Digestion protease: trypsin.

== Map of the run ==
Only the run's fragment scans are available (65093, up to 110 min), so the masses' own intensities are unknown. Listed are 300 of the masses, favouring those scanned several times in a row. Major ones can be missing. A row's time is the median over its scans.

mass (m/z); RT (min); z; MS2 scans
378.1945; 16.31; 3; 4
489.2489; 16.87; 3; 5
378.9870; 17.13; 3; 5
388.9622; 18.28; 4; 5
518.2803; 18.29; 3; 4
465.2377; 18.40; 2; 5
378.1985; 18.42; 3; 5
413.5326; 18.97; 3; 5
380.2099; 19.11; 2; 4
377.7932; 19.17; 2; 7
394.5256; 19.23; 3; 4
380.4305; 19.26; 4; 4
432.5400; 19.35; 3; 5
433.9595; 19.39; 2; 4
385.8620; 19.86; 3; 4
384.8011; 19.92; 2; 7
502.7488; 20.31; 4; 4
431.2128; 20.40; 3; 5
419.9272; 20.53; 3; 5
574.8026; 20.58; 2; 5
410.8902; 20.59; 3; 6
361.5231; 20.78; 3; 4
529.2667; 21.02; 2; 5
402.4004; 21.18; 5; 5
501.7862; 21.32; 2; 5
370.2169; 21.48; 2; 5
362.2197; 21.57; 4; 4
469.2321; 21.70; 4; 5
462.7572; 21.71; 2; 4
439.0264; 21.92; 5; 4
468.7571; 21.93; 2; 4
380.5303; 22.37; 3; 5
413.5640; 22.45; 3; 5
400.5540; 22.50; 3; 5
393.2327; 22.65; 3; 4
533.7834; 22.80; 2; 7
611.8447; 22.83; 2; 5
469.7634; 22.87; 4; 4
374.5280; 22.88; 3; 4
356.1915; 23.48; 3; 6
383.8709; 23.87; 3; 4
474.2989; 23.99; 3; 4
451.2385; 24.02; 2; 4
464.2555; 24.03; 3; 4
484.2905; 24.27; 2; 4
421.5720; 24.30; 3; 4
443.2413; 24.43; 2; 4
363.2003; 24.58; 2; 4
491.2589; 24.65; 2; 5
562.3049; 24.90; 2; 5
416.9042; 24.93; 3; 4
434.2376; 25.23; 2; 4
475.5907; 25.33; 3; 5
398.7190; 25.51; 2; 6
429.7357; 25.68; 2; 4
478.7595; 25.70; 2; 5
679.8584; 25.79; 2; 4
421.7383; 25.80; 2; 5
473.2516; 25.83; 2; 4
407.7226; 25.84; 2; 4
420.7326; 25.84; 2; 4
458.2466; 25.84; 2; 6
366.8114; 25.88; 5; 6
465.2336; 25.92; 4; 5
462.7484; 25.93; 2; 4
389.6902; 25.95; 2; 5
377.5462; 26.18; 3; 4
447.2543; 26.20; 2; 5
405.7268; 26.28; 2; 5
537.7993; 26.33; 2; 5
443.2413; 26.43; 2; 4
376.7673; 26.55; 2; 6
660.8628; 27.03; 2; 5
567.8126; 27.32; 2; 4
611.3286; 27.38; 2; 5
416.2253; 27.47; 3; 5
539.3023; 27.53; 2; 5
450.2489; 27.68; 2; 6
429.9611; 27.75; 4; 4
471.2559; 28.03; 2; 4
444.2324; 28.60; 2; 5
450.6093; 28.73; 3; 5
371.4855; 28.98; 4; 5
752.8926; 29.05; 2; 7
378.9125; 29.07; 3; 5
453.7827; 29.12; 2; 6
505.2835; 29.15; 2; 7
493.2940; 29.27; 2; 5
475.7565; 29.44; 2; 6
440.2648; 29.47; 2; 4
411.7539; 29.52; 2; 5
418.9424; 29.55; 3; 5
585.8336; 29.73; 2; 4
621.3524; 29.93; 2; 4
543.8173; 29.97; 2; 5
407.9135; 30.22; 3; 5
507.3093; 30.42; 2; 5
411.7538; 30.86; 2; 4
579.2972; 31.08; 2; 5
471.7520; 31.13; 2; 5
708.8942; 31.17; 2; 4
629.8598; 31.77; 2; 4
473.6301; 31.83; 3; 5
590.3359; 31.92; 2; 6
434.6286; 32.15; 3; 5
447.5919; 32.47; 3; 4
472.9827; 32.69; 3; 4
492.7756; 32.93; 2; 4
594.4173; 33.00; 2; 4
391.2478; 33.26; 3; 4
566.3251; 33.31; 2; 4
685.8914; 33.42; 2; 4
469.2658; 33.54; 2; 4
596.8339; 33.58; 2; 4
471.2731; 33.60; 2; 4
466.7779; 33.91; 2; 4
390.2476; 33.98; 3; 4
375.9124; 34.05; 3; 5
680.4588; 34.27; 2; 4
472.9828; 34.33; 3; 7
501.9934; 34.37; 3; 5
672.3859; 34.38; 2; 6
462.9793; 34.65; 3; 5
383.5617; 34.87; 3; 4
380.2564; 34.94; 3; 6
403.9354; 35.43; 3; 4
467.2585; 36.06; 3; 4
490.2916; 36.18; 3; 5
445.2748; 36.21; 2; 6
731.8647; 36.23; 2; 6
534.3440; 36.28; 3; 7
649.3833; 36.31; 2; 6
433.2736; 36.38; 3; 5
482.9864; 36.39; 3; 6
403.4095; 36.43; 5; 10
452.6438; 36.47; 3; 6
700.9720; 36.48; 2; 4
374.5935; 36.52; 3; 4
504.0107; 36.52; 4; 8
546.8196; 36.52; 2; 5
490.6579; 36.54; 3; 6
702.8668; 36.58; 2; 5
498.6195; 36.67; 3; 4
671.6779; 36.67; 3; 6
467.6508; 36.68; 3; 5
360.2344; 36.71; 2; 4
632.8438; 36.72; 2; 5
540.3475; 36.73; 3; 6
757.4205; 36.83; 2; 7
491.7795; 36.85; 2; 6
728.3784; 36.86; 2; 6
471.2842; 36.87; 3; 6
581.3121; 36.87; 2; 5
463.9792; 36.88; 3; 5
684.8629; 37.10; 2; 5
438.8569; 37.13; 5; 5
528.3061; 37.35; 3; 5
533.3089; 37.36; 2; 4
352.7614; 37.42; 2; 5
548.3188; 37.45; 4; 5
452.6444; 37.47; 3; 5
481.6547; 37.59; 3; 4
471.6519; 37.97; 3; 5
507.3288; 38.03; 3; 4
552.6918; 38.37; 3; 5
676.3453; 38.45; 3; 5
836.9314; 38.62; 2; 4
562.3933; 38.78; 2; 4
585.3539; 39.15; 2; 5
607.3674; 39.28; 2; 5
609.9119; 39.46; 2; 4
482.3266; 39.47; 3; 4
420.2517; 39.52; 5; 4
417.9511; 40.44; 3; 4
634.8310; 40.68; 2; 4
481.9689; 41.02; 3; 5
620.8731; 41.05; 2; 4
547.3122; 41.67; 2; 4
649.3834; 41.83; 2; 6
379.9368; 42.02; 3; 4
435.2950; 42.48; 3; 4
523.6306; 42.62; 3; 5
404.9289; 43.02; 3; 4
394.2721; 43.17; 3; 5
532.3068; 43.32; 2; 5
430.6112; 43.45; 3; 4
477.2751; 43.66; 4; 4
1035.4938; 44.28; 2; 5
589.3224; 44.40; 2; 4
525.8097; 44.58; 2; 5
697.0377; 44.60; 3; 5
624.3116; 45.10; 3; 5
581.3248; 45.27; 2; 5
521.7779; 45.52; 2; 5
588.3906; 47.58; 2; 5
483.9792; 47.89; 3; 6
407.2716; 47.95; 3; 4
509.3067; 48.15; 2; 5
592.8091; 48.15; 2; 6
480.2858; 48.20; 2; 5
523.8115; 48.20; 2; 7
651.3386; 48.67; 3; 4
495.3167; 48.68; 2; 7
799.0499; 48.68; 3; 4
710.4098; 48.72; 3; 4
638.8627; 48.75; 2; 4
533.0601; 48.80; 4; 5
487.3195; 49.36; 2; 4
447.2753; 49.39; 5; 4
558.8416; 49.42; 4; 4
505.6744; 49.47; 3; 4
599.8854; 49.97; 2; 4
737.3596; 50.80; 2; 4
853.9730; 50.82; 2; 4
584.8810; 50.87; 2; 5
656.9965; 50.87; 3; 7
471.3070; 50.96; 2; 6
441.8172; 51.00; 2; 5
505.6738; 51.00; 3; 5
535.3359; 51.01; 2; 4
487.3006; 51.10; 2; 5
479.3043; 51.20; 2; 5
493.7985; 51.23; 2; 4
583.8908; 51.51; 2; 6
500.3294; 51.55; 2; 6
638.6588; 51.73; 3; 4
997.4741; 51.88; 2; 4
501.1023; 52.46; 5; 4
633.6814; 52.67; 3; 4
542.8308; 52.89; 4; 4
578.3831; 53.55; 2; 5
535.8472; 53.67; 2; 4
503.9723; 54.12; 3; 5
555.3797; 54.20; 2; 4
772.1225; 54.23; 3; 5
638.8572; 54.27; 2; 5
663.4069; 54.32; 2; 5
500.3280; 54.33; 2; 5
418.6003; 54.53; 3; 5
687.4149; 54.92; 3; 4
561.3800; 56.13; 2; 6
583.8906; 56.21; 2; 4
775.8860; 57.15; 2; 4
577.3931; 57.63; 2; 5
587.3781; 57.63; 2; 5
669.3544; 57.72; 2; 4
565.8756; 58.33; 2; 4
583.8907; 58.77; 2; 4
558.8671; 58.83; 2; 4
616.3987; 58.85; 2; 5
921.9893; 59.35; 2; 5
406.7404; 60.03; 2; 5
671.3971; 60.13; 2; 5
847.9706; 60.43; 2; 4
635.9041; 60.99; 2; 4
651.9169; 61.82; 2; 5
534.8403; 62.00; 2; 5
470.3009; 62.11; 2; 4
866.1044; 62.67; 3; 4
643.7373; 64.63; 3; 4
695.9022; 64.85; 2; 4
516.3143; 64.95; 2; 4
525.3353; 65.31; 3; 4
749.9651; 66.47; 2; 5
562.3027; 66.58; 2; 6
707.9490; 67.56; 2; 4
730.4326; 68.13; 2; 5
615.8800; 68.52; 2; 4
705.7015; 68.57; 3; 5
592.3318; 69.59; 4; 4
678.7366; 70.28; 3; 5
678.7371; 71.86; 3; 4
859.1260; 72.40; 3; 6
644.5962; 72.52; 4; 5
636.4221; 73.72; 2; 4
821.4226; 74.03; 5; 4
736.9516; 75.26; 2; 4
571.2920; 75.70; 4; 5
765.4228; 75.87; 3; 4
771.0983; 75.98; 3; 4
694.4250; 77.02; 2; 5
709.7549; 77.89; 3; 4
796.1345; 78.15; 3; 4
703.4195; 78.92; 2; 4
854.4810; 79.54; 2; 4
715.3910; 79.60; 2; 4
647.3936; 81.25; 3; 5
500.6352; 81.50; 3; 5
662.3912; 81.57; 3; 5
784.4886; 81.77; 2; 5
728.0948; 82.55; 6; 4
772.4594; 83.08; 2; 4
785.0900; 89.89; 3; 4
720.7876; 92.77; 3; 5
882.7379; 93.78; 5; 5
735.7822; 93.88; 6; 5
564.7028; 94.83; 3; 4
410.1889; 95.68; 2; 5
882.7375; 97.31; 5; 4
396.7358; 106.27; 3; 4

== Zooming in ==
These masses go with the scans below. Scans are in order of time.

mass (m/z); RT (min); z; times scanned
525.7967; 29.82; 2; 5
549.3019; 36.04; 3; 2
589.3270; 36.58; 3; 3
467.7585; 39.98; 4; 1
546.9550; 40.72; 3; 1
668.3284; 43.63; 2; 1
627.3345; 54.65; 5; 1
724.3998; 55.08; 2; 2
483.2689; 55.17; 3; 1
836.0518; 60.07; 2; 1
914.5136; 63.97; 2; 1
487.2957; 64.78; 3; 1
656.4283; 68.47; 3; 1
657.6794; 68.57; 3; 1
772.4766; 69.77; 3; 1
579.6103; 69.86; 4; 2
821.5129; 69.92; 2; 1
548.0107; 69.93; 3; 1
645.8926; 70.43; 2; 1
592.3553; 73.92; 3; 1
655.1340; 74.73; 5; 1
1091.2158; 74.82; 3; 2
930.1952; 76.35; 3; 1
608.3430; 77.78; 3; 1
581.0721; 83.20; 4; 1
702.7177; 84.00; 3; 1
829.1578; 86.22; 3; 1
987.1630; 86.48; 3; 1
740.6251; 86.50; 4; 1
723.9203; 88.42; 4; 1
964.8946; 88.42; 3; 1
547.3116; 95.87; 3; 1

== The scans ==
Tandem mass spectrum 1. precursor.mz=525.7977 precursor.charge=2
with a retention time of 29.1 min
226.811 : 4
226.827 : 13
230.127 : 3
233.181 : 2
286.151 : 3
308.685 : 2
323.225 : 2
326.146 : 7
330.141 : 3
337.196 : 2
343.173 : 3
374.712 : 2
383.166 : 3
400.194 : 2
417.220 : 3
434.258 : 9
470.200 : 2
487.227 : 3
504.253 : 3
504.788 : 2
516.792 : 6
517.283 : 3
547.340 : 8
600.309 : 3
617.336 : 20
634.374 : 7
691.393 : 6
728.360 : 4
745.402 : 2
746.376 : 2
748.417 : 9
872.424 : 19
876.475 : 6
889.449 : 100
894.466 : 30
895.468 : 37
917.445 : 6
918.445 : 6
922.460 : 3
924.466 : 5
Candidate: [TMTpro]-ELSGGQR (99%)
Identified fragments: 417.220 y4 | 504.253 y5 | 617.336 y6 | 434.258 b1 | 547.340 b2 | 634.374 b3 | 691.393 b4 | 748.417 b5 | 876.475 b6 | 286.151 y2-17 | 343.173 y3-17 | 400.194 y4-17 | 487.227 y5-17 | 600.309 y6-17 | 516.792 p-18(2+) | 517.283 p-17(2+) | 330.141 int(SGGQ)

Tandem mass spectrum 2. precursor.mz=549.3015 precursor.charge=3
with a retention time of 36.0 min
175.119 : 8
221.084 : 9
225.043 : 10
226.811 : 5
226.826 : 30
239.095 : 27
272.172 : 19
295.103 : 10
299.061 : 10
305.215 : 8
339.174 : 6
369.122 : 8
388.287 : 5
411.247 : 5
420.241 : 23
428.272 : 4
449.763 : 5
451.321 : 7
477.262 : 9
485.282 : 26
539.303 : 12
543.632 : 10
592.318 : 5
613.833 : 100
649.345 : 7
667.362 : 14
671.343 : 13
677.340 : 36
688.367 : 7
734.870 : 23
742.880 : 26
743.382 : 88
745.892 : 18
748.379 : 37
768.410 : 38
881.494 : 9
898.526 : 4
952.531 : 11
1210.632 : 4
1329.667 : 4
Candidate: [TMTpro]-N[Deamidated]GAEAITQQRPR (99%)
Identified fragments: 175.119 y1 | 272.172 y2 | 428.272 y3 | 898.526 y7 | 449.763 y7(2+) | 485.282 y8(2+) | 613.833 y11(2+) | 420.241 b1 | 477.262 b2 | 677.340 b4 | 748.379 b5 | 411.247 y3-17 | 539.303 y4-17 | 667.362 y5-17 | 768.410 y6-17 | 881.494 y7-17 | 952.531 y8-17 | 649.345 a4 | 543.632 p-17(3+) | 305.215 whole tag

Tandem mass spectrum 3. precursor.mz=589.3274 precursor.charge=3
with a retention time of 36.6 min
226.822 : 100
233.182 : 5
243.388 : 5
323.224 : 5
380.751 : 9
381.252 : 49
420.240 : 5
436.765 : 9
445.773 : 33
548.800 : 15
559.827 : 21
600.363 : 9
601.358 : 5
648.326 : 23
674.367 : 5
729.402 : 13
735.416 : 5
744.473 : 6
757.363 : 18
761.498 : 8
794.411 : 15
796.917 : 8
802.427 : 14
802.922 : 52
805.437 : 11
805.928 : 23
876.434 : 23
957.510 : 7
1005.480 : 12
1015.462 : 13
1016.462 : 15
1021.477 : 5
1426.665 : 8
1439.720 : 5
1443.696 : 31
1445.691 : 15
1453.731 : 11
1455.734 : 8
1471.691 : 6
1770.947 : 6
Candidate: [TMTpro]-NGGDIDEPGK[TMTpro]R (90%)
Identified fragments: 761.498 y4 | 381.252 y4(2+) | 445.773 y5(2+) | 559.827 y7(2+) | 674.367 y10(2+) | 648.326 b4 | 876.434 b6 | 1005.480 b7 | 744.473 y4-17 | 436.765 y5-18(2+)

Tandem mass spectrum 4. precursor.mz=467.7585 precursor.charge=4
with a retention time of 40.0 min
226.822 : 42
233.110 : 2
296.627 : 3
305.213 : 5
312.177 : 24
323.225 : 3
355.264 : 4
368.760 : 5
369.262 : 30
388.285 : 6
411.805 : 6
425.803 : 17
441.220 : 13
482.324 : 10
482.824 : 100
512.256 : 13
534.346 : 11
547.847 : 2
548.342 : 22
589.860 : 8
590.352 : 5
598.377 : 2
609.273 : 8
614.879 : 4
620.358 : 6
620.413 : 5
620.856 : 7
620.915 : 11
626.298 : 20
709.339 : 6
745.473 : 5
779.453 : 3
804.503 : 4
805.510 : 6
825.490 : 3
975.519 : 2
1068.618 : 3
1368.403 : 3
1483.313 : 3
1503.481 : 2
Candidate: [TMTpro]-K[TMTpro]LNMM[Oxidation]NAEHR (90%); [TMTpro]-K[TMTpro]LNM[Oxidation]MNAEHR (10%)
Too few site-determining ions to place the modification firmly.
Identified fragments (best match): 312.177 y2 | 441.220 y3 | 512.256 y4 | 626.298 y5 | 369.262 b1(2+) | 425.803 b2(2+) | 482.824 b3(2+) | 548.342 b4(2+) | 609.273 y5-17 | 709.339 y6-64 | 305.213 whole tag

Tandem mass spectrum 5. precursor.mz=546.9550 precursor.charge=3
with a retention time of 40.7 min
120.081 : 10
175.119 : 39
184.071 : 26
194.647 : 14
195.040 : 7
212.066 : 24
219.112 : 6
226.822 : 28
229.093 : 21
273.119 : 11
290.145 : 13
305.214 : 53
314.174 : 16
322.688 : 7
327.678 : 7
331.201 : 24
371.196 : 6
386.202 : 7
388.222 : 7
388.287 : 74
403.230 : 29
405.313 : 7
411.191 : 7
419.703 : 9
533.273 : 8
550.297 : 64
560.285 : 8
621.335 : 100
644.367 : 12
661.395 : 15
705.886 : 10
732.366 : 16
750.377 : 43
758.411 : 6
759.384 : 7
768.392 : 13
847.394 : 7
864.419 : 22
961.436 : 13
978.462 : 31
Candidate: NNK[TMTpro]NNEAFLDR (99%)
Identified fragments: 175.119 y1 | 290.145 y2 | 403.230 y3 | 550.297 y4 | 621.335 y5 | 750.377 y6 | 864.419 y7 | 978.462 y8 | 705.886 y9(2+) | 229.093 b2 | 661.395 b3 | 331.201 b3(2+) | 388.222 b4(2+) | 273.119 y2-17 | 386.202 y3-17 | 533.273 y4-17 | 732.366 y6-18 | 847.394 y7-17 | 961.436 y8-17 | 212.066 b2-17 | 644.367 b3-17 | 322.688 b3-17(2+) | 758.411 b4-17 | 219.112 int(AF) | 120.081 imm(F) | 305.214 whole tag

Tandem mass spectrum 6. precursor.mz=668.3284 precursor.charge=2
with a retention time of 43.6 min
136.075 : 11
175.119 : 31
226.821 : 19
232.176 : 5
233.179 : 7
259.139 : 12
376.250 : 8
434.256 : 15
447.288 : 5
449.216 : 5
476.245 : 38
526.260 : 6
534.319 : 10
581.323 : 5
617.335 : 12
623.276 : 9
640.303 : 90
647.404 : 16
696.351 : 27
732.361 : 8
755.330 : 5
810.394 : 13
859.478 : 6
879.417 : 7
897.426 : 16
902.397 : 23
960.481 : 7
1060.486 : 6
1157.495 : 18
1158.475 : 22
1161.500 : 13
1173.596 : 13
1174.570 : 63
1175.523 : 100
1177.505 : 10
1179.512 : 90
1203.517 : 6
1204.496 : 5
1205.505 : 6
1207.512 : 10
Candidate: [TMTpro]-EFDNSYTR (99%)
Identified fragments: 175.119 y1 | 526.260 y4 | 640.303 y5 | 755.330 y6 | 902.397 y7 | 434.256 b1 | 581.323 b2 | 696.351 b3 | 810.394 b4 | 897.426 b5 | 1060.486 b6 | 259.139 y2-17 | 623.276 y5-17 | 879.417 b5-18 | 136.075 imm(Y)
Likely interfering peptide: [TMTpro]-AASIPDATER (2+), giving 447.288 b2 | 476.245 y4 | 534.319 b3 | 647.404 b4 | 859.478 b6

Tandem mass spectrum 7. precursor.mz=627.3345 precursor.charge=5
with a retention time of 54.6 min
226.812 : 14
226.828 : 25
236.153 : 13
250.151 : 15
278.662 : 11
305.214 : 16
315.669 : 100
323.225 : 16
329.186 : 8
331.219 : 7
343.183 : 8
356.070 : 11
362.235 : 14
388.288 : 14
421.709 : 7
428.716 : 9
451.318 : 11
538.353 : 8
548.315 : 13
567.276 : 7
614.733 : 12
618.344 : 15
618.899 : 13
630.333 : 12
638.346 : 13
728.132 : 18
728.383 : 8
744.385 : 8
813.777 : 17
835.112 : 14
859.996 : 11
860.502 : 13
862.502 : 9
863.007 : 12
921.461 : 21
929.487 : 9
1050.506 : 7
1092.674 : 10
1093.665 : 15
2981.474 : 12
Candidate: [TMTpro]-M[Oxidation]DEFK[TMTpro]PEDELK[TMTpro]PDPSDRR (90%)
Identified fragments: 331.219 y2 | 630.333 y5 | 315.669 y5(2+) | 421.709 y7(2+) | 929.487 y13(2+) | 567.276 b2 | 638.346 b5(2+) | 835.112 b13(3+) | 921.461 b10-17(2+) | 305.214 whole tag

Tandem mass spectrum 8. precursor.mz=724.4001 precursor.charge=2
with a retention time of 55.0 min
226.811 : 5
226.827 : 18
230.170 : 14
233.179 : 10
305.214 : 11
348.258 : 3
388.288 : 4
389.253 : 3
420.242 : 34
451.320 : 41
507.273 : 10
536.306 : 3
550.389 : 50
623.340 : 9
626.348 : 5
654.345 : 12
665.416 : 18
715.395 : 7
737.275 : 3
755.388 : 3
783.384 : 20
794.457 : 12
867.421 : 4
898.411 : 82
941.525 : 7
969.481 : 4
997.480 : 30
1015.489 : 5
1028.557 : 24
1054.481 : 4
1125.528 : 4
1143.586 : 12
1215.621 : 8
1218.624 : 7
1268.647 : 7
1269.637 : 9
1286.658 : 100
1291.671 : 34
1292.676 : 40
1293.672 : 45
Candidate: [TMTpro]-DSFEDVK[TMTpro] (99%)
Identified fragments: 451.320 y1 | 550.389 y2 | 665.416 y3 | 794.457 y4 | 941.525 y5 | 1028.557 y6 | 420.242 b1 | 507.273 b2 | 654.345 b3 | 783.384 b4 | 898.411 b5 | 997.480 b6 | 626.348 a3 | 755.388 a4 | 969.481 a6 | 715.395 p-18(2+) | 305.214 whole tag

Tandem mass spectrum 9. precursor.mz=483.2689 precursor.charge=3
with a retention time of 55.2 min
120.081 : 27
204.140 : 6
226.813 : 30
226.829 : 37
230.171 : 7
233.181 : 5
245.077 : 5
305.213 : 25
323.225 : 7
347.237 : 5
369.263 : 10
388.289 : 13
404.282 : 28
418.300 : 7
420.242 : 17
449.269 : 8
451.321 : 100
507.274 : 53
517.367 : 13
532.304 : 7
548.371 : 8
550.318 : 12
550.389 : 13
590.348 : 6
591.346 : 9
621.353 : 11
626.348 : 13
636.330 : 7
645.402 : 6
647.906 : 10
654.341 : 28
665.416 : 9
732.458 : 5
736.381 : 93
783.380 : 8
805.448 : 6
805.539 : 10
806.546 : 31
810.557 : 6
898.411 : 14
The same neutral mass as scan 8, in a different charge state and at about the same time. Recurring here: that scan's b1, b2, b3, b4, b5, y1, y2 and y3.
Candidate: [TMTpro]-DSFEDVK[TMTpro] (99%)
Identified fragments: 451.321 y1 | 550.389 y2 | 665.416 y3 | 420.242 b1 | 507.274 b2 | 654.341 b3 | 783.380 b4 | 898.411 b5 | 636.330 b3-18 | 626.348 a3 | 245.077 int(ED) | 120.081 imm(F) | 305.213 whole tag

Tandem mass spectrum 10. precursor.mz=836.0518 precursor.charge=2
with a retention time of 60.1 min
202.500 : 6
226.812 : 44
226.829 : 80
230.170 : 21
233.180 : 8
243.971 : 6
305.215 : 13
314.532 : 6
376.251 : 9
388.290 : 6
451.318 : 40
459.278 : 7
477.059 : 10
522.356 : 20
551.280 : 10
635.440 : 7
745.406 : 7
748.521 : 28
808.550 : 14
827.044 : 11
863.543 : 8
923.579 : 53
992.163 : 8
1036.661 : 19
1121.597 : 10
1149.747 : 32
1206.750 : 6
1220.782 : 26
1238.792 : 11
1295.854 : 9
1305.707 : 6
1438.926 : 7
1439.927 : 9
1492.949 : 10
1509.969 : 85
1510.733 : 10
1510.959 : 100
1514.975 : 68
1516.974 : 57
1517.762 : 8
Candidate: [TMTpro]-AK[TMTpro]DLLAK[TMTpro] (99%)
Identified fragments: 451.318 y1 | 522.356 y2 | 635.440 y3 | 748.521 y4 | 863.543 y5 | 1295.854 y6 | 376.251 b1 | 808.550 b2 | 923.579 b3 | 1036.661 b4 | 1149.747 b5 | 1220.782 b6 | 827.044 p-18(2+) | 305.215 whole tag

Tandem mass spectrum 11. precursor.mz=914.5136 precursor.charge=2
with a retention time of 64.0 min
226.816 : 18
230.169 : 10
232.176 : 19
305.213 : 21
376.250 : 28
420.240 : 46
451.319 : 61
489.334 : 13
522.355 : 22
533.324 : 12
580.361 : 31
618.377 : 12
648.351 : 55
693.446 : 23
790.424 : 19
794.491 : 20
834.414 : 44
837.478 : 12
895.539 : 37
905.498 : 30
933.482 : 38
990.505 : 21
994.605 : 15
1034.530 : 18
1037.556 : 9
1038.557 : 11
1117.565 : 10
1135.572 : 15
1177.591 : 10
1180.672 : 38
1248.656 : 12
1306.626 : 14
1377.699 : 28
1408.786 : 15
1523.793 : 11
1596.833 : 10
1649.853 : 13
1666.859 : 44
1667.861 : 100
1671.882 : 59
Candidate: [TMTpro]-DIDGEVTTLEK[TMTpro] (99%)
Identified fragments: 451.319 y1 | 580.361 y2 | 693.446 y3 | 794.491 y4 | 895.539 y5 | 994.605 y6 | 1180.672 y8 | 1408.786 y10 | 420.240 b1 | 533.324 b2 | 648.351 b3 | 834.414 b5 | 933.482 b6 | 1034.530 b7 | 1135.572 b8 | 1248.656 b9 | 1377.699 b10 | 1117.565 b8-18 | 905.498 p-18(2+) | 305.213 whole tag
Likely interfering peptide: [TMTpro]-ALEGDAEWEAK[TMTpro] (2+), giving 489.334 b2 | 522.355 y2 | 618.377 b3 | 790.424 b5 | 837.478 y4 | 990.505 b7 | 1037.556 y6

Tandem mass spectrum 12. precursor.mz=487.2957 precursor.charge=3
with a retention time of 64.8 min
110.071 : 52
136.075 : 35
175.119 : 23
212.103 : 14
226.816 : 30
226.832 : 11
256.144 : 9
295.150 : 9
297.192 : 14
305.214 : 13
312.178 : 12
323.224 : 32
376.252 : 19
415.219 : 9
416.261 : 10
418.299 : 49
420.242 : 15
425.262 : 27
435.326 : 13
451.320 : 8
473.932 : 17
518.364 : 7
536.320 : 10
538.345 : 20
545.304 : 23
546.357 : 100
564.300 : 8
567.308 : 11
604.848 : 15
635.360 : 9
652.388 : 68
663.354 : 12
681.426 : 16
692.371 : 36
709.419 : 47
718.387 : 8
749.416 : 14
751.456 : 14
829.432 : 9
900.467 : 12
Candidate: [TMTpro]-LQYVNIIHR (99%)
Identified fragments: 175.119 y1 | 312.178 y2 | 425.262 y3 | 538.345 y4 | 652.388 y5 | 751.456 y6 | 418.299 b1 | 546.357 b2 | 709.419 b3 | 295.150 y2-17 | 635.360 y5-17 | 518.364 a2 | 681.426 a3 | 110.071 imm(H) | 136.075 imm(Y) | 305.214 whole tag

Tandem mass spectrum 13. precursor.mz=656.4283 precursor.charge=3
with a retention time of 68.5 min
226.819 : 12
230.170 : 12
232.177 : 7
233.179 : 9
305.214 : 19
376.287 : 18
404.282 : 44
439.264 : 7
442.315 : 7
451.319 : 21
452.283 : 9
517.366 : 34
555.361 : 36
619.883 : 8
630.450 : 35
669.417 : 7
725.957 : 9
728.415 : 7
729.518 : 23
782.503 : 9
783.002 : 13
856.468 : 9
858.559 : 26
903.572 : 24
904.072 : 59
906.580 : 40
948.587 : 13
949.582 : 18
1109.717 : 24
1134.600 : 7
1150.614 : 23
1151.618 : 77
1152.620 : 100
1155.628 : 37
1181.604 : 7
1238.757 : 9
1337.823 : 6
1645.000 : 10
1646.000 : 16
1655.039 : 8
Candidate: [TMTpro]-VLLVEPEK[TMTpro]K[TMTpro] (99%)
Identified fragments: 451.319 y1 | 442.315 y2(2+) | 1109.717 y4 | 555.361 y4(2+) | 1238.757 y5 | 619.883 y5(2+) | 1337.823 y6 | 669.417 y6(2+) | 725.957 y7(2+) | 782.503 y8(2+) | 404.282 b1 | 517.366 b2 | 630.450 b3 | 729.518 b4 | 858.559 b5 | 376.287 a1 | 305.214 whole tag | 783.002 y8(2+) isotope

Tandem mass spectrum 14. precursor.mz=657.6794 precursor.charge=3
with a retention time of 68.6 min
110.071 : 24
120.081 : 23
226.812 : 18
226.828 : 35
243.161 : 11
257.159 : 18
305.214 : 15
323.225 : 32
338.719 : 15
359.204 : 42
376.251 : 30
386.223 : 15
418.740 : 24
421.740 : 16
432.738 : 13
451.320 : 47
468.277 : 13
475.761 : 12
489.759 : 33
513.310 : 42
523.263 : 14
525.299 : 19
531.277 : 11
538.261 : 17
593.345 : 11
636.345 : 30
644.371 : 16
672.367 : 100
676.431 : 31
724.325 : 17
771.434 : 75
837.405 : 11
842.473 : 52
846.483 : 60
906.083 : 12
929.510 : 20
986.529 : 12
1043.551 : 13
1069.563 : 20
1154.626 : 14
Candidate: [TMTpro]-AHFGFNM[Oxidation]PILYNAR (99%)
Identified fragments: 523.263 y4 | 636.345 y5 | 846.483 y7 | 376.251 b1 | 513.310 b2 | 257.159 b2(2+) | 359.204 b4(2+) | 432.738 b5(2+) | 489.759 b6(2+) | 672.367 int(PILYNA) | 110.071 imm(H) | 120.081 imm(F) | 305.214 whole tag

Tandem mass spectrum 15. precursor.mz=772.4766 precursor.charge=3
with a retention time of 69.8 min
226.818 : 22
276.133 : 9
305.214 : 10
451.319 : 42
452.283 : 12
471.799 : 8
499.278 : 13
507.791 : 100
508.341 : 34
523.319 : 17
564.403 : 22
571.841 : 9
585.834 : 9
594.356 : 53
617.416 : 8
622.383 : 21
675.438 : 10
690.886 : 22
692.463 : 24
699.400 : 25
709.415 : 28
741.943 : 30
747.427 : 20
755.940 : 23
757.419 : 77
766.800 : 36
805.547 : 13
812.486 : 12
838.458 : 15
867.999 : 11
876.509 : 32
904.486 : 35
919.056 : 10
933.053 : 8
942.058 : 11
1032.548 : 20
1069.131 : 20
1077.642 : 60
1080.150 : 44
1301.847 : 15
Candidate: [TMTpro]-RRPANDGVINLIQIK[TMTpro] (99%)
Identified fragments: 451.319 y1 | 564.403 y2 | 692.463 y3 | 805.547 y4 | 1301.847 y9 | 617.416 b2 | 507.791 b6(2+) | 585.834 b8(2+) | 699.400 b10(2+) | 755.940 b11(2+) | 812.486 b12(2+) | 876.509 b13(2+) | 933.053 b14(2+) | 675.438 y3-17 | 919.056 y14-18(2+) | 499.278 b6-17(2+) | 690.886 b10-17(2+) | 747.427 b11-17(2+) | 867.999 b13-17(2+) | 766.800 p-17(3+) | 305.214 whole tag
Likely interfering peptide: [TMTpro]-FAAYFQQGNM[Oxidation]ESNGK[TMTpro] (3+), giving 508.341 y2 | 523.319 b2 | 594.356 b3 | 622.383 y3 | 709.415 y4 | 757.419 b4 | 838.458 y5 | 904.486 b5 | 1032.548 b6

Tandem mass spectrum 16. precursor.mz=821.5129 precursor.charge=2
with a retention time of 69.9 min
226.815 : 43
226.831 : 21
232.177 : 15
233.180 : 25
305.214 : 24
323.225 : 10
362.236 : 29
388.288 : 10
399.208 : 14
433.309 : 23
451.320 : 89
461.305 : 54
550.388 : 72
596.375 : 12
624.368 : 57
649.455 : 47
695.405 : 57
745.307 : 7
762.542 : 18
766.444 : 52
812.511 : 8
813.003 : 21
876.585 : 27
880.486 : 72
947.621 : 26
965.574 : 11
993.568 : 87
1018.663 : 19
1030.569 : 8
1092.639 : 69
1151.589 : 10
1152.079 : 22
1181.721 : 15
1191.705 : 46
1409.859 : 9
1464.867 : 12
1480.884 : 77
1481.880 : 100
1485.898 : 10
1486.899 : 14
Candidate: [TMTpro]-GVYAANLVVK[TMTpro] (99%)
Identified fragments: 451.320 y1 | 550.388 y2 | 649.455 y3 | 762.542 y4 | 876.585 y5 | 947.621 y6 | 1018.663 y7 | 1181.721 y8 | 362.236 b1 | 461.305 b2 | 624.368 b3 | 695.405 b4 | 766.444 b5 | 880.486 b6 | 993.568 b7 | 1092.639 b8 | 1191.705 b9 | 433.309 a2 | 596.375 a3 | 965.574 a7 | 812.511 p-18(2+) | 813.003 p-17(2+) | 305.214 whole tag

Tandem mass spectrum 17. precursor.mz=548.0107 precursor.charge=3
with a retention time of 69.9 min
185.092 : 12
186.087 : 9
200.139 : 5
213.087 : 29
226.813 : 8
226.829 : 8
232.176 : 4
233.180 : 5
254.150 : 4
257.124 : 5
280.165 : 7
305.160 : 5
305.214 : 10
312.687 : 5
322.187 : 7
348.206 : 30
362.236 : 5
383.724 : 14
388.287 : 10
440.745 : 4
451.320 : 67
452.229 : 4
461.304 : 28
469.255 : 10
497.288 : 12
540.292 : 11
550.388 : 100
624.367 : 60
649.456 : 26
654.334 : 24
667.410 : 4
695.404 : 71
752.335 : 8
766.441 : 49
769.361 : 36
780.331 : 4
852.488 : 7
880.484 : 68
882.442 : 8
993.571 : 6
The same neutral mass as scan 16, at another charge and at about the same time. Shared peaks include scan 16's b3, b4, b5, b6, b7, y1, y2 and y3.
Candidate: [TMTpro]-GVYAANLVVK[TMTpro] (99%)
Identified fragments: 451.320 y1 | 550.388 y2 | 649.456 y3 | 362.236 b1 | 461.304 b2 | 624.367 b3 | 695.404 b4 | 766.441 b5 | 880.484 b6 | 993.571 b7 | 667.410 a4 | 852.488 a6 | 186.087 int(AN) | 257.124 int(AAN) | 305.214 whole tag

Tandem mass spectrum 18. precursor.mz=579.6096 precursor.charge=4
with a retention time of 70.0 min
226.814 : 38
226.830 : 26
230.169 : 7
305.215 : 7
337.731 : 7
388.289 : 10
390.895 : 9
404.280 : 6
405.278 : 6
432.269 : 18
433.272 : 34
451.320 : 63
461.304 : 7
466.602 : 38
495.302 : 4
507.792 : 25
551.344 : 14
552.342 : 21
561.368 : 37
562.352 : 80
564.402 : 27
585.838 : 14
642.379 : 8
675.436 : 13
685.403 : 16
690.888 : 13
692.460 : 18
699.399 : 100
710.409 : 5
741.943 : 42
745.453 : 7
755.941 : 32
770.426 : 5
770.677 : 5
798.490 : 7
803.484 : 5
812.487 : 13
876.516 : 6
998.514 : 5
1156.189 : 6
The same neutral mass as scan 15, at another charge and at about the same time. The peaks in common include scan 15's b8(2+), b10(2+), b11(2+), b12(2+), b13(2+), y1, y2 and y3.
Candidate: [TMTpro]-RRPANDGVINLIQIK[TMTpro] (99%)
Identified fragments: 451.320 y1 | 564.402 y2 | 692.460 y3 | 507.792 b6(2+) | 585.838 b8(2+) | 390.895 b8(3+) | 642.379 b9(2+) | 699.399 b10(2+) | 466.602 b10(3+) | 755.941 b11(2+) | 812.487 b12(2+) | 876.516 b13(2+) | 675.436 y3-17 | 690.888 b10-17(2+) | 803.484 b12-18(2+) | 305.215 whole tag

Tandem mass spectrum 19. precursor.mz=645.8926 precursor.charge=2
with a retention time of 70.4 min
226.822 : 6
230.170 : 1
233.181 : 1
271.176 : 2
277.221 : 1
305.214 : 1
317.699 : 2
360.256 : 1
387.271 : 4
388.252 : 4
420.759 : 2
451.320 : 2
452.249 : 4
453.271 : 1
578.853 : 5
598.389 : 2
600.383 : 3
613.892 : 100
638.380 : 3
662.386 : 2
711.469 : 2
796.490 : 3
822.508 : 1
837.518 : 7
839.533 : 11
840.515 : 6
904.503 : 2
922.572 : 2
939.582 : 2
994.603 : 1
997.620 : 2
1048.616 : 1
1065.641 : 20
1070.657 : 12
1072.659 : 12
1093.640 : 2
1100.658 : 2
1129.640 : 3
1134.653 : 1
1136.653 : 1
Candidate: [TMTpro]-M[Oxidation]PLIEVIR (90%)
Identified fragments: 387.271 y3 | 839.533 y7 | 452.249 b1 | 662.386 b3 | 904.503 b5 | 271.176 y2-17 | 822.508 y7-17 | 598.389 b3-64 | 711.469 b4-64 | 840.515 b5-64 | 939.582 b6-64 | 613.892 p-64(2+) | 305.214 whole tag

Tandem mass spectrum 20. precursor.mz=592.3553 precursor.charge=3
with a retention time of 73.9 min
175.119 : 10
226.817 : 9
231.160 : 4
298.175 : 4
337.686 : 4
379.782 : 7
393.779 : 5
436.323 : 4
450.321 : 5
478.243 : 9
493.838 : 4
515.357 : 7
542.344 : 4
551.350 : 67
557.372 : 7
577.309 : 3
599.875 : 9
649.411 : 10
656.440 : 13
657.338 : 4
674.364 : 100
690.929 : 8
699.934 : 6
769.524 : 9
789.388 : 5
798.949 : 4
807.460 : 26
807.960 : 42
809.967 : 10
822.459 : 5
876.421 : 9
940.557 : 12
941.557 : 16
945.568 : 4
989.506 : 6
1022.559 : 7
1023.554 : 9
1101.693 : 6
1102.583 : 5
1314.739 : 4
Candidate: [TMTpro]-RLVLLSDPVTMAR (99%)
Identified fragments: 175.119 y1 | 478.243 y4 | 577.309 y5 | 674.364 y6 | 337.686 y6(2+) | 789.388 y7 | 876.421 y8 | 989.506 y9 | 1102.583 y10 | 1314.739 y12 | 231.160 b1(2+) | 393.779 b4(2+) | 450.321 b5(2+) | 493.838 b6(2+) | 1101.693 b7 | 551.350 b7(2+) | 599.875 b8(2+) | 649.411 b9(2+) | 699.934 b10(2+) | 657.338 y6-17 | 557.372 b2-17 | 656.440 b3-17 | 769.524 b4-17 | 542.344 b7-18(2+) | 690.929 b10-18(2+) | 298.175 int(PVT)

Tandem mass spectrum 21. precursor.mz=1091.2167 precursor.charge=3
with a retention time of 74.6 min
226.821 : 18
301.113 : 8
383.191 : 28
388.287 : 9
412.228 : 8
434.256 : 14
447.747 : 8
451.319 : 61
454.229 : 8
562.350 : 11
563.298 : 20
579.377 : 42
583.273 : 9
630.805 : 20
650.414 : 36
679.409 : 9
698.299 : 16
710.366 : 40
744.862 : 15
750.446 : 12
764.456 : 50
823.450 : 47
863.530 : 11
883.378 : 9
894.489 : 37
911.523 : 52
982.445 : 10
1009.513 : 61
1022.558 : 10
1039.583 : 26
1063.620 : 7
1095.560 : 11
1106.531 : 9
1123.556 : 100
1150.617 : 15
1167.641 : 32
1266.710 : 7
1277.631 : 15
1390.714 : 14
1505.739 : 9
Candidate: [TMTpro]-EEFLADNPGIDAEDANVQQFNAQK[TMTpro] (99%)
Identified fragments: 451.319 y1 | 579.377 y2 | 650.414 y3 | 764.456 y4 | 911.523 y5 | 1039.583 y6 | 1167.641 y7 | 1266.710 y8 | 434.256 b1 | 563.298 b2 | 710.366 b3 | 823.450 b4 | 894.489 b5 | 1009.513 b6 | 1123.556 b7 | 1277.631 b9 | 1390.714 b10 | 1505.739 b11 | 562.350 y2-17 | 1022.558 y6-17 | 1150.617 y7-17 | 1106.531 b7-17 | 1095.560 a7 | 301.113 int(ADN) | 383.191 int(PGID) | 454.229 int(PGIDA) | 583.273 int(PGIDAE)

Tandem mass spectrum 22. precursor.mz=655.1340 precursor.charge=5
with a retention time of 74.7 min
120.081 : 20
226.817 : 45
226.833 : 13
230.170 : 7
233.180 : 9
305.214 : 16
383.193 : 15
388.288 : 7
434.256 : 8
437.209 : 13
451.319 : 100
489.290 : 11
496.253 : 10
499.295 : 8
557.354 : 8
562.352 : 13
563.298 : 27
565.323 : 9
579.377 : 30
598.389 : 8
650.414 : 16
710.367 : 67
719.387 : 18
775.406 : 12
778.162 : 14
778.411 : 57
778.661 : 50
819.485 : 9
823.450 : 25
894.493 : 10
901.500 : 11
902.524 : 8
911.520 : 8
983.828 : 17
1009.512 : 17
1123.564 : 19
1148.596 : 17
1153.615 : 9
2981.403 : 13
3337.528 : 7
The same neutral mass as scan 21, in a different charge state and at about the same time. Recurring here: that scan's b4, b5, b6, b7, y1, y2, y3 and y5.
Candidate: [TMTpro]-EEFLADNPGIDAEDANVQQFNAQK[TMTpro] (90%)
Identified fragments: 451.319 y1 | 579.377 y2 | 650.414 y3 | 911.520 y5 | 434.256 b1 | 563.298 b2 | 710.367 b3 | 823.450 b4 | 894.493 b5 | 1009.512 b6 | 1123.564 b7 | 562.352 y2-17 | 383.193 int(PGID) | 120.081 imm(F) | 305.214 whole tag

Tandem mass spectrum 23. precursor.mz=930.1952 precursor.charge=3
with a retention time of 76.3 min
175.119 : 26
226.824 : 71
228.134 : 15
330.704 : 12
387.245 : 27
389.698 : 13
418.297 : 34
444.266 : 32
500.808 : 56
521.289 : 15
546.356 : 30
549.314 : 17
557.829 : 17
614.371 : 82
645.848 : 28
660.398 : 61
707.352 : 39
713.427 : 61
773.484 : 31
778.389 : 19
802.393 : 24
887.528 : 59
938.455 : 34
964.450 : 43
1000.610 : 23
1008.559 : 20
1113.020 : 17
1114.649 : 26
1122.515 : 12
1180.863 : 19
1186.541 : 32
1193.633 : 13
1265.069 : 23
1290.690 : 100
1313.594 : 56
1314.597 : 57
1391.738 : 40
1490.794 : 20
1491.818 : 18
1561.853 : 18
Candidate: [TMTpro]-IQNLNLNLAVTPNAGTHPVQTLR (99%)
Identified fragments: 175.119 y1 | 713.427 y6 | 1008.559 y9 | 1193.633 y11 | 1290.690 y12 | 645.848 y12(2+) | 1391.738 y13 | 1490.794 y14 | 1561.853 y15 | 418.297 b1 | 546.356 b2 | 660.398 b3 | 773.484 b4 | 887.528 b5 | 1000.610 b6 | 1114.649 b7 | 228.134 int(NL)

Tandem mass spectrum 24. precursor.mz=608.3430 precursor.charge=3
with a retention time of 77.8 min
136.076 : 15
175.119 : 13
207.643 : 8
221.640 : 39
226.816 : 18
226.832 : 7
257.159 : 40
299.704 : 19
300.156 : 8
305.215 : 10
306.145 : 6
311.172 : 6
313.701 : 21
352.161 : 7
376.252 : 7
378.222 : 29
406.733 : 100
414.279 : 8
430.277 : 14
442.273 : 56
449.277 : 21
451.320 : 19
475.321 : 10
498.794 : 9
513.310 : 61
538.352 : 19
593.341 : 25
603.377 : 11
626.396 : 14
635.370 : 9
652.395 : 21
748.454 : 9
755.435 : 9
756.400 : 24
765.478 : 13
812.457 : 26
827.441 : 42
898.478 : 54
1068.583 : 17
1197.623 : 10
Candidate: [TMTpro]-HALEGIAAYYAALR (99%)
Identified fragments: 175.119 y1 | 430.277 y4 | 593.341 y5 | 756.400 y6 | 827.441 y7 | 898.478 y8 | 1068.583 y10 | 1197.623 y11 | 442.273 b1 | 221.640 b1(2+) | 513.310 b2 | 257.159 b2(2+) | 626.396 b3 | 313.701 b3(2+) | 755.435 b4 | 378.222 b4(2+) | 812.457 b5 | 406.733 b5(2+) | 498.794 b7(2+) | 414.279 a1 | 300.156 int(LEG) | 306.145 int(AAY) | 136.076 imm(Y) | 305.215 whole tag

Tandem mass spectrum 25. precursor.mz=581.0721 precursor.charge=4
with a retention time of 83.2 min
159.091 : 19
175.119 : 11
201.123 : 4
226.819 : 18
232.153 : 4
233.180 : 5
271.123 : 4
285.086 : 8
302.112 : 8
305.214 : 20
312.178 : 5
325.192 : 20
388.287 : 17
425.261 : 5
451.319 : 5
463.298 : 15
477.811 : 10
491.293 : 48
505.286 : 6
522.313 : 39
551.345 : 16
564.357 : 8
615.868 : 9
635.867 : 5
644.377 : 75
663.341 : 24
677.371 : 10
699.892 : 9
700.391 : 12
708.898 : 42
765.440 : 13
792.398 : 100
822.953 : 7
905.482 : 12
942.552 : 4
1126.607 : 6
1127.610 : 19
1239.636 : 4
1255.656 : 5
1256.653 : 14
Candidate: [TMTpro]-WWDLEGEFK[TMTpro]PLHR (99%)
Identified fragments: 175.119 y1 | 312.178 y2 | 425.261 y3 | 522.313 y4 | 477.811 y5(2+) | 551.345 y6(2+) | 615.868 y7(2+) | 644.377 y8(2+) | 708.898 y9(2+) | 765.440 y10(2+) | 822.953 y11(2+) | 491.293 b1 | 677.371 b2 | 792.398 b3 | 905.482 b4 | 505.286 y4-17 | 635.867 y8-17(2+) | 699.892 y9-18(2+) | 700.391 y9-17(2+) | 463.298 a1 | 302.112 int(WD) | 159.091 imm(W) | 305.214 whole tag

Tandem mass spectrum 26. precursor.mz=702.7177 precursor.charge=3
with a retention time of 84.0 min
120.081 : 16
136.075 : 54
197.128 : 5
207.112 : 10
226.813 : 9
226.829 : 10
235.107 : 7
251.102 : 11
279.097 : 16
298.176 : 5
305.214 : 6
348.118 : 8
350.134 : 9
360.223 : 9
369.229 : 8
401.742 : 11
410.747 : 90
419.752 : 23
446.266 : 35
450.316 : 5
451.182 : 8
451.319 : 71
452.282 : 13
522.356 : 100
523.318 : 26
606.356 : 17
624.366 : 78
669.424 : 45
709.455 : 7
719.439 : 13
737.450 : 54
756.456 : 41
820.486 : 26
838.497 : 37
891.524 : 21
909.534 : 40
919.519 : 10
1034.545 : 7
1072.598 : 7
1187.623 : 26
Candidate: [TMTpro]-FATITAYDYSFAK[TMTpro] (99%)
Identified fragments: 451.319 y1 | 522.356 y2 | 669.424 y3 | 756.456 y4 | 919.519 y5 | 1034.545 y6 | 452.282 b1 | 523.318 b2 | 624.366 b3 | 737.450 b4 | 838.497 b5 | 909.534 b6 | 1072.598 b7 | 1187.623 b8 | 606.356 b3-18 | 719.439 b4-18 | 820.486 b5-18 | 891.524 b6-18 | 709.455 a4 | 207.112 int(AY-28) | 235.107 int(AY) | 251.102 int(YS) | 279.097 int(YD) | 350.134 int(AYD) | 451.182 int(TAYD) | 120.081 imm(F) | 136.075 imm(Y) | 305.214 whole tag

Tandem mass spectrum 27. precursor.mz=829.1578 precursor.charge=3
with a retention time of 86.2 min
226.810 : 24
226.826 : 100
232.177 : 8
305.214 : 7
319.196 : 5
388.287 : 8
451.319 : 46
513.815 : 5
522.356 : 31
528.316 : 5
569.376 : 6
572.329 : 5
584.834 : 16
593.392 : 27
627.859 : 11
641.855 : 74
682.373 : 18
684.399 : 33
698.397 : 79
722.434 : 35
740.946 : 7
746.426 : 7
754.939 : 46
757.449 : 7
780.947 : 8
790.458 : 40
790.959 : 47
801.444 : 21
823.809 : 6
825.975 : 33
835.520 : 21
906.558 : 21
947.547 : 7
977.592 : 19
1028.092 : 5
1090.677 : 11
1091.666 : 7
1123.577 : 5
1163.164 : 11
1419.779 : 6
Candidate: [TMTpro]-K[TMTpro]EGMNNIIAAIEAAK[TMTpro] (99%)
Identified fragments: 451.319 y1 | 522.356 y2 | 593.392 y3 | 722.434 y4 | 835.520 y5 | 906.558 y6 | 977.592 y7 | 1090.677 y8 | 584.834 b5(2+) | 641.855 b6(2+) | 698.397 b7(2+) | 754.939 b8(2+) | 790.458 b9(2+) | 825.975 b10(2+) | 746.426 b8-17(2+) | 305.214 whole tag | 790.959 b9(2+) isotope

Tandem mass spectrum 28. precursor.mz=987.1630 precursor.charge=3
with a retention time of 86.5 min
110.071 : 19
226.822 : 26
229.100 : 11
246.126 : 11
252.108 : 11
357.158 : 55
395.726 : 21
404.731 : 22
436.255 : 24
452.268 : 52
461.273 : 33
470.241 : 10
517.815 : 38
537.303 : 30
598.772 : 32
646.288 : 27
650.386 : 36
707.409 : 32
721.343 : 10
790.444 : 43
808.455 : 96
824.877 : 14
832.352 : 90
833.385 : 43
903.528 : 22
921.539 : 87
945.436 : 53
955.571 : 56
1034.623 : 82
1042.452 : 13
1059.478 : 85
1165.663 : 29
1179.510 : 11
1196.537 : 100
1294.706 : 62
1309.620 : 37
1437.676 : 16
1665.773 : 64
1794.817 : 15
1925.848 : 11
Candidate: [TMTpro]-MTIGTILMEPMQIHNIGENNNER (99%)
Identified fragments: 646.288 y5 | 832.352 y7 | 945.436 y8 | 1059.478 y9 | 1196.537 y10 | 598.772 y10(2+) | 1309.620 y11 | 1437.676 y12 | 1665.773 y14 | 833.385 y14(2+) | 1794.817 y15 | 1925.848 y16 | 436.255 b1 | 537.303 b2 | 650.386 b3 | 707.409 b4 | 808.455 b5 | 921.539 b6 | 1034.623 b7 | 1165.663 b8 | 1294.706 b9 | 1042.452 y9-17 | 1179.510 y10-17 | 824.877 y14-17(2+) | 790.444 b5-18 | 903.528 b6-18 | 229.100 int(PM) | 252.108 int(HN) | 357.158 int(PMQ) | 470.241 int(PMQI) | 721.343 int(PMQIHN) | 110.071 imm(H)

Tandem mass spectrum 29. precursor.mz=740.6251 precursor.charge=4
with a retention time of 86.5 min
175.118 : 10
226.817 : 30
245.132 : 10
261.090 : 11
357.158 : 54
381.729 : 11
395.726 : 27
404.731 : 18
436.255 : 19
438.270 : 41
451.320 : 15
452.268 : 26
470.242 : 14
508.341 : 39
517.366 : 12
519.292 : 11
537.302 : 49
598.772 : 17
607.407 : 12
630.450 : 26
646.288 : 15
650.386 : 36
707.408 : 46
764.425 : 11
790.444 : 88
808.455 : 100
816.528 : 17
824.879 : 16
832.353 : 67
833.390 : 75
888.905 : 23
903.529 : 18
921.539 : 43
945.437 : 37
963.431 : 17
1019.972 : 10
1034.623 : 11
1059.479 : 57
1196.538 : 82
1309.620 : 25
Same neutral mass as scan 28, in a different charge state and at about the same time. Recurring here: scan 28's y5, y7, y8, y9, y10, y10(2+), y11 and y14(2+).
Candidate: [TMTpro]-MTIGTILMEPMQIHNIGENNNER (99%)
Identified fragments: 175.118 y1 | 646.288 y5 | 832.353 y7 | 945.437 y8 | 1059.479 y9 | 1196.538 y10 | 598.772 y10(2+) | 1309.620 y11 | 833.390 y14(2+) | 963.431 y16(2+) | 1019.972 y17(2+) | 436.255 b1 | 537.302 b2 | 650.386 b3 | 707.408 b4 | 808.455 b5 | 921.539 b6 | 1034.623 b7 | 824.879 y14-17(2+) | 888.905 y15-18(2+) | 519.292 b2-18 | 790.444 b5-18 | 903.529 b6-18 | 245.132 int(LM) | 261.090 int(ME) | 357.158 int(PMQ) | 470.242 int(PMQI)

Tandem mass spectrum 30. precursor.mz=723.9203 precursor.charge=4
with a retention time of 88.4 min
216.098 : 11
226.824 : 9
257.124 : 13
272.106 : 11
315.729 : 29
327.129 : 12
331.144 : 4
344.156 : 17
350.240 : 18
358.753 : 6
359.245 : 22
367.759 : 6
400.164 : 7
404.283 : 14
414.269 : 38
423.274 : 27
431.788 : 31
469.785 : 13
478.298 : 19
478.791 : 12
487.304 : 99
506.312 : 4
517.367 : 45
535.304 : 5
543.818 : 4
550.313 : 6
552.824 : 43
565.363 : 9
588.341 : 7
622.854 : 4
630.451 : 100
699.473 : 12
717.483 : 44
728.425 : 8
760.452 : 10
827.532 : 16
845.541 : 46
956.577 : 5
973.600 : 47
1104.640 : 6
Candidate: [TMTpro]-SGTPLVEAIK[TMTpro]NDFALYNK[TMTpro] (60%); other (40%)
Identified fragments: 565.363 y2 | 728.425 y3 | 550.313 b3 | 760.452 b5

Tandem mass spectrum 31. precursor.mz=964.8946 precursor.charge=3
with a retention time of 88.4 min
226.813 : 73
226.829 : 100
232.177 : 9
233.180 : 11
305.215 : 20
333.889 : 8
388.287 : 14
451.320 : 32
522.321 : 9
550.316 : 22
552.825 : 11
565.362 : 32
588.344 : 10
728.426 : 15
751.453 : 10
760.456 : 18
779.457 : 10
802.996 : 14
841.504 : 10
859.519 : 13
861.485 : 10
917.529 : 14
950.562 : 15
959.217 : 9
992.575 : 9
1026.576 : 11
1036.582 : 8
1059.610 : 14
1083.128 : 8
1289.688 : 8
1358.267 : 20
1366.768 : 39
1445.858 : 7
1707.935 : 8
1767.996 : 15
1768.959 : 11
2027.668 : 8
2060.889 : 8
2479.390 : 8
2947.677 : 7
Candidate: [TMTpro]-SGTPLVEAIK[TMTpro]NDFALYNK[TMTpro] (99%)
Identified fragments: 451.320 y1 | 565.362 y2 | 728.426 y3 | 841.504 y4 | 550.316 b3 | 760.456 b5 | 859.519 b6 | 1059.610 b8 | 802.996 b10(2+) | 917.529 b12(2+) | 1026.576 b14(2+) | 1083.128 b15(2+) | 522.321 a3 | 959.217 p-17(3+) | 305.215 whole tag

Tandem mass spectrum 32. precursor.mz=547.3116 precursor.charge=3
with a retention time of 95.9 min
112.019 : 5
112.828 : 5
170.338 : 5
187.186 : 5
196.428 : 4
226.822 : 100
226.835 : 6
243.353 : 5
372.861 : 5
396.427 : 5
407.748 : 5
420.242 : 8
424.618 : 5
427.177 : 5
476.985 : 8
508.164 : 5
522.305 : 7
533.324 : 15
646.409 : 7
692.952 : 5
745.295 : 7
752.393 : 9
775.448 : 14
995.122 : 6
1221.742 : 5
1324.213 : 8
Candidate: [TMTpro]-DLIELTESLFR (99%)
Identified fragments: 522.305 y4 | 752.393 y6 | 420.242 b1 | 533.324 b2 | 646.409 b3 | 775.448 b4

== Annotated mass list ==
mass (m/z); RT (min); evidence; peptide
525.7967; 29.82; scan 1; [TMTpro]-ELSGGQR
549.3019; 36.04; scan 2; [TMTpro]-N[Deamidated]GAEAITQQRPR
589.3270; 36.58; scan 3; [TMTpro]-NGGDIDEPGK[TMTpro]R
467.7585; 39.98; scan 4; [TMTpro]-K[TMTpro]LNMM[Oxidation]NAEHR (site uncertain)
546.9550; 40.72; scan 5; NNK[TMTpro]NNEAFLDR
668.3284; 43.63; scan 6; [TMTpro]-EFDNSYTR
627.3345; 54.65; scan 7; [TMTpro]-M[Oxidation]DEFK[TMTpro]PEDELK[TMTpro]PDPSDRR
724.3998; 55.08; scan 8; [TMTpro]-DSFEDVK[TMTpro]
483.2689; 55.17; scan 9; [TMTpro]-DSFEDVK[TMTpro]
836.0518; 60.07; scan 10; [TMTpro]-AK[TMTpro]DLLAK[TMTpro]
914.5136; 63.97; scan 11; [TMTpro]-DIDGEVTTLEK[TMTpro]
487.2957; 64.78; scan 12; [TMTpro]-LQYVNIIHR
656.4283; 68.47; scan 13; [TMTpro]-VLLVEPEK[TMTpro]K[TMTpro]
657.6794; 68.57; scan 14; [TMTpro]-AHFGFNM[Oxidation]PILYNAR
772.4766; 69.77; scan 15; [TMTpro]-RRPANDGVINLIQIK[TMTpro]
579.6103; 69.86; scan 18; [TMTpro]-RRPANDGVINLIQIK[TMTpro]
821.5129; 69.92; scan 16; [TMTpro]-GVYAANLVVK[TMTpro]
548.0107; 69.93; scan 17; [TMTpro]-GVYAANLVVK[TMTpro]
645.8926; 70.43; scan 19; [TMTpro]-M[Oxidation]PLIEVIR
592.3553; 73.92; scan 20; [TMTpro]-RLVLLSDPVTMAR
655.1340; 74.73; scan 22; [TMTpro]-EEFLADNPGIDAEDANVQQFNAQK[TMTpro]
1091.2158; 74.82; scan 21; [TMTpro]-EEFLADNPGIDAEDANVQQFNAQK[TMTpro]
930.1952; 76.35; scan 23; [TMTpro]-IQNLNLNLAVTPNAGTHPVQTLR
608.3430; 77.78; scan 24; [TMTpro]-HALEGIAAYYAALR
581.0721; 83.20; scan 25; [TMTpro]-WWDLEGEFK[TMTpro]PLHR
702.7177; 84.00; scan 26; [TMTpro]-FATITAYDYSFAK[TMTpro]
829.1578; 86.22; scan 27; [TMTpro]-K[TMTpro]EGMNNIIAAIEAAK[TMTpro]
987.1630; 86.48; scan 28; [TMTpro]-MTIGTILMEPMQIHNIGENNNER
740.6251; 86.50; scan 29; [TMTpro]-MTIGTILMEPMQIHNIGENNNER
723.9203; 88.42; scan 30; [TMTpro]-SGTPLVEAIK[TMTpro]NDFALYNK[TMTpro] (uncertain)
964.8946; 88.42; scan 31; [TMTpro]-SGTPLVEAIK[TMTpro]NDFALYNK[TMTpro]
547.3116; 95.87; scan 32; [TMTpro]-DLIELTESLFR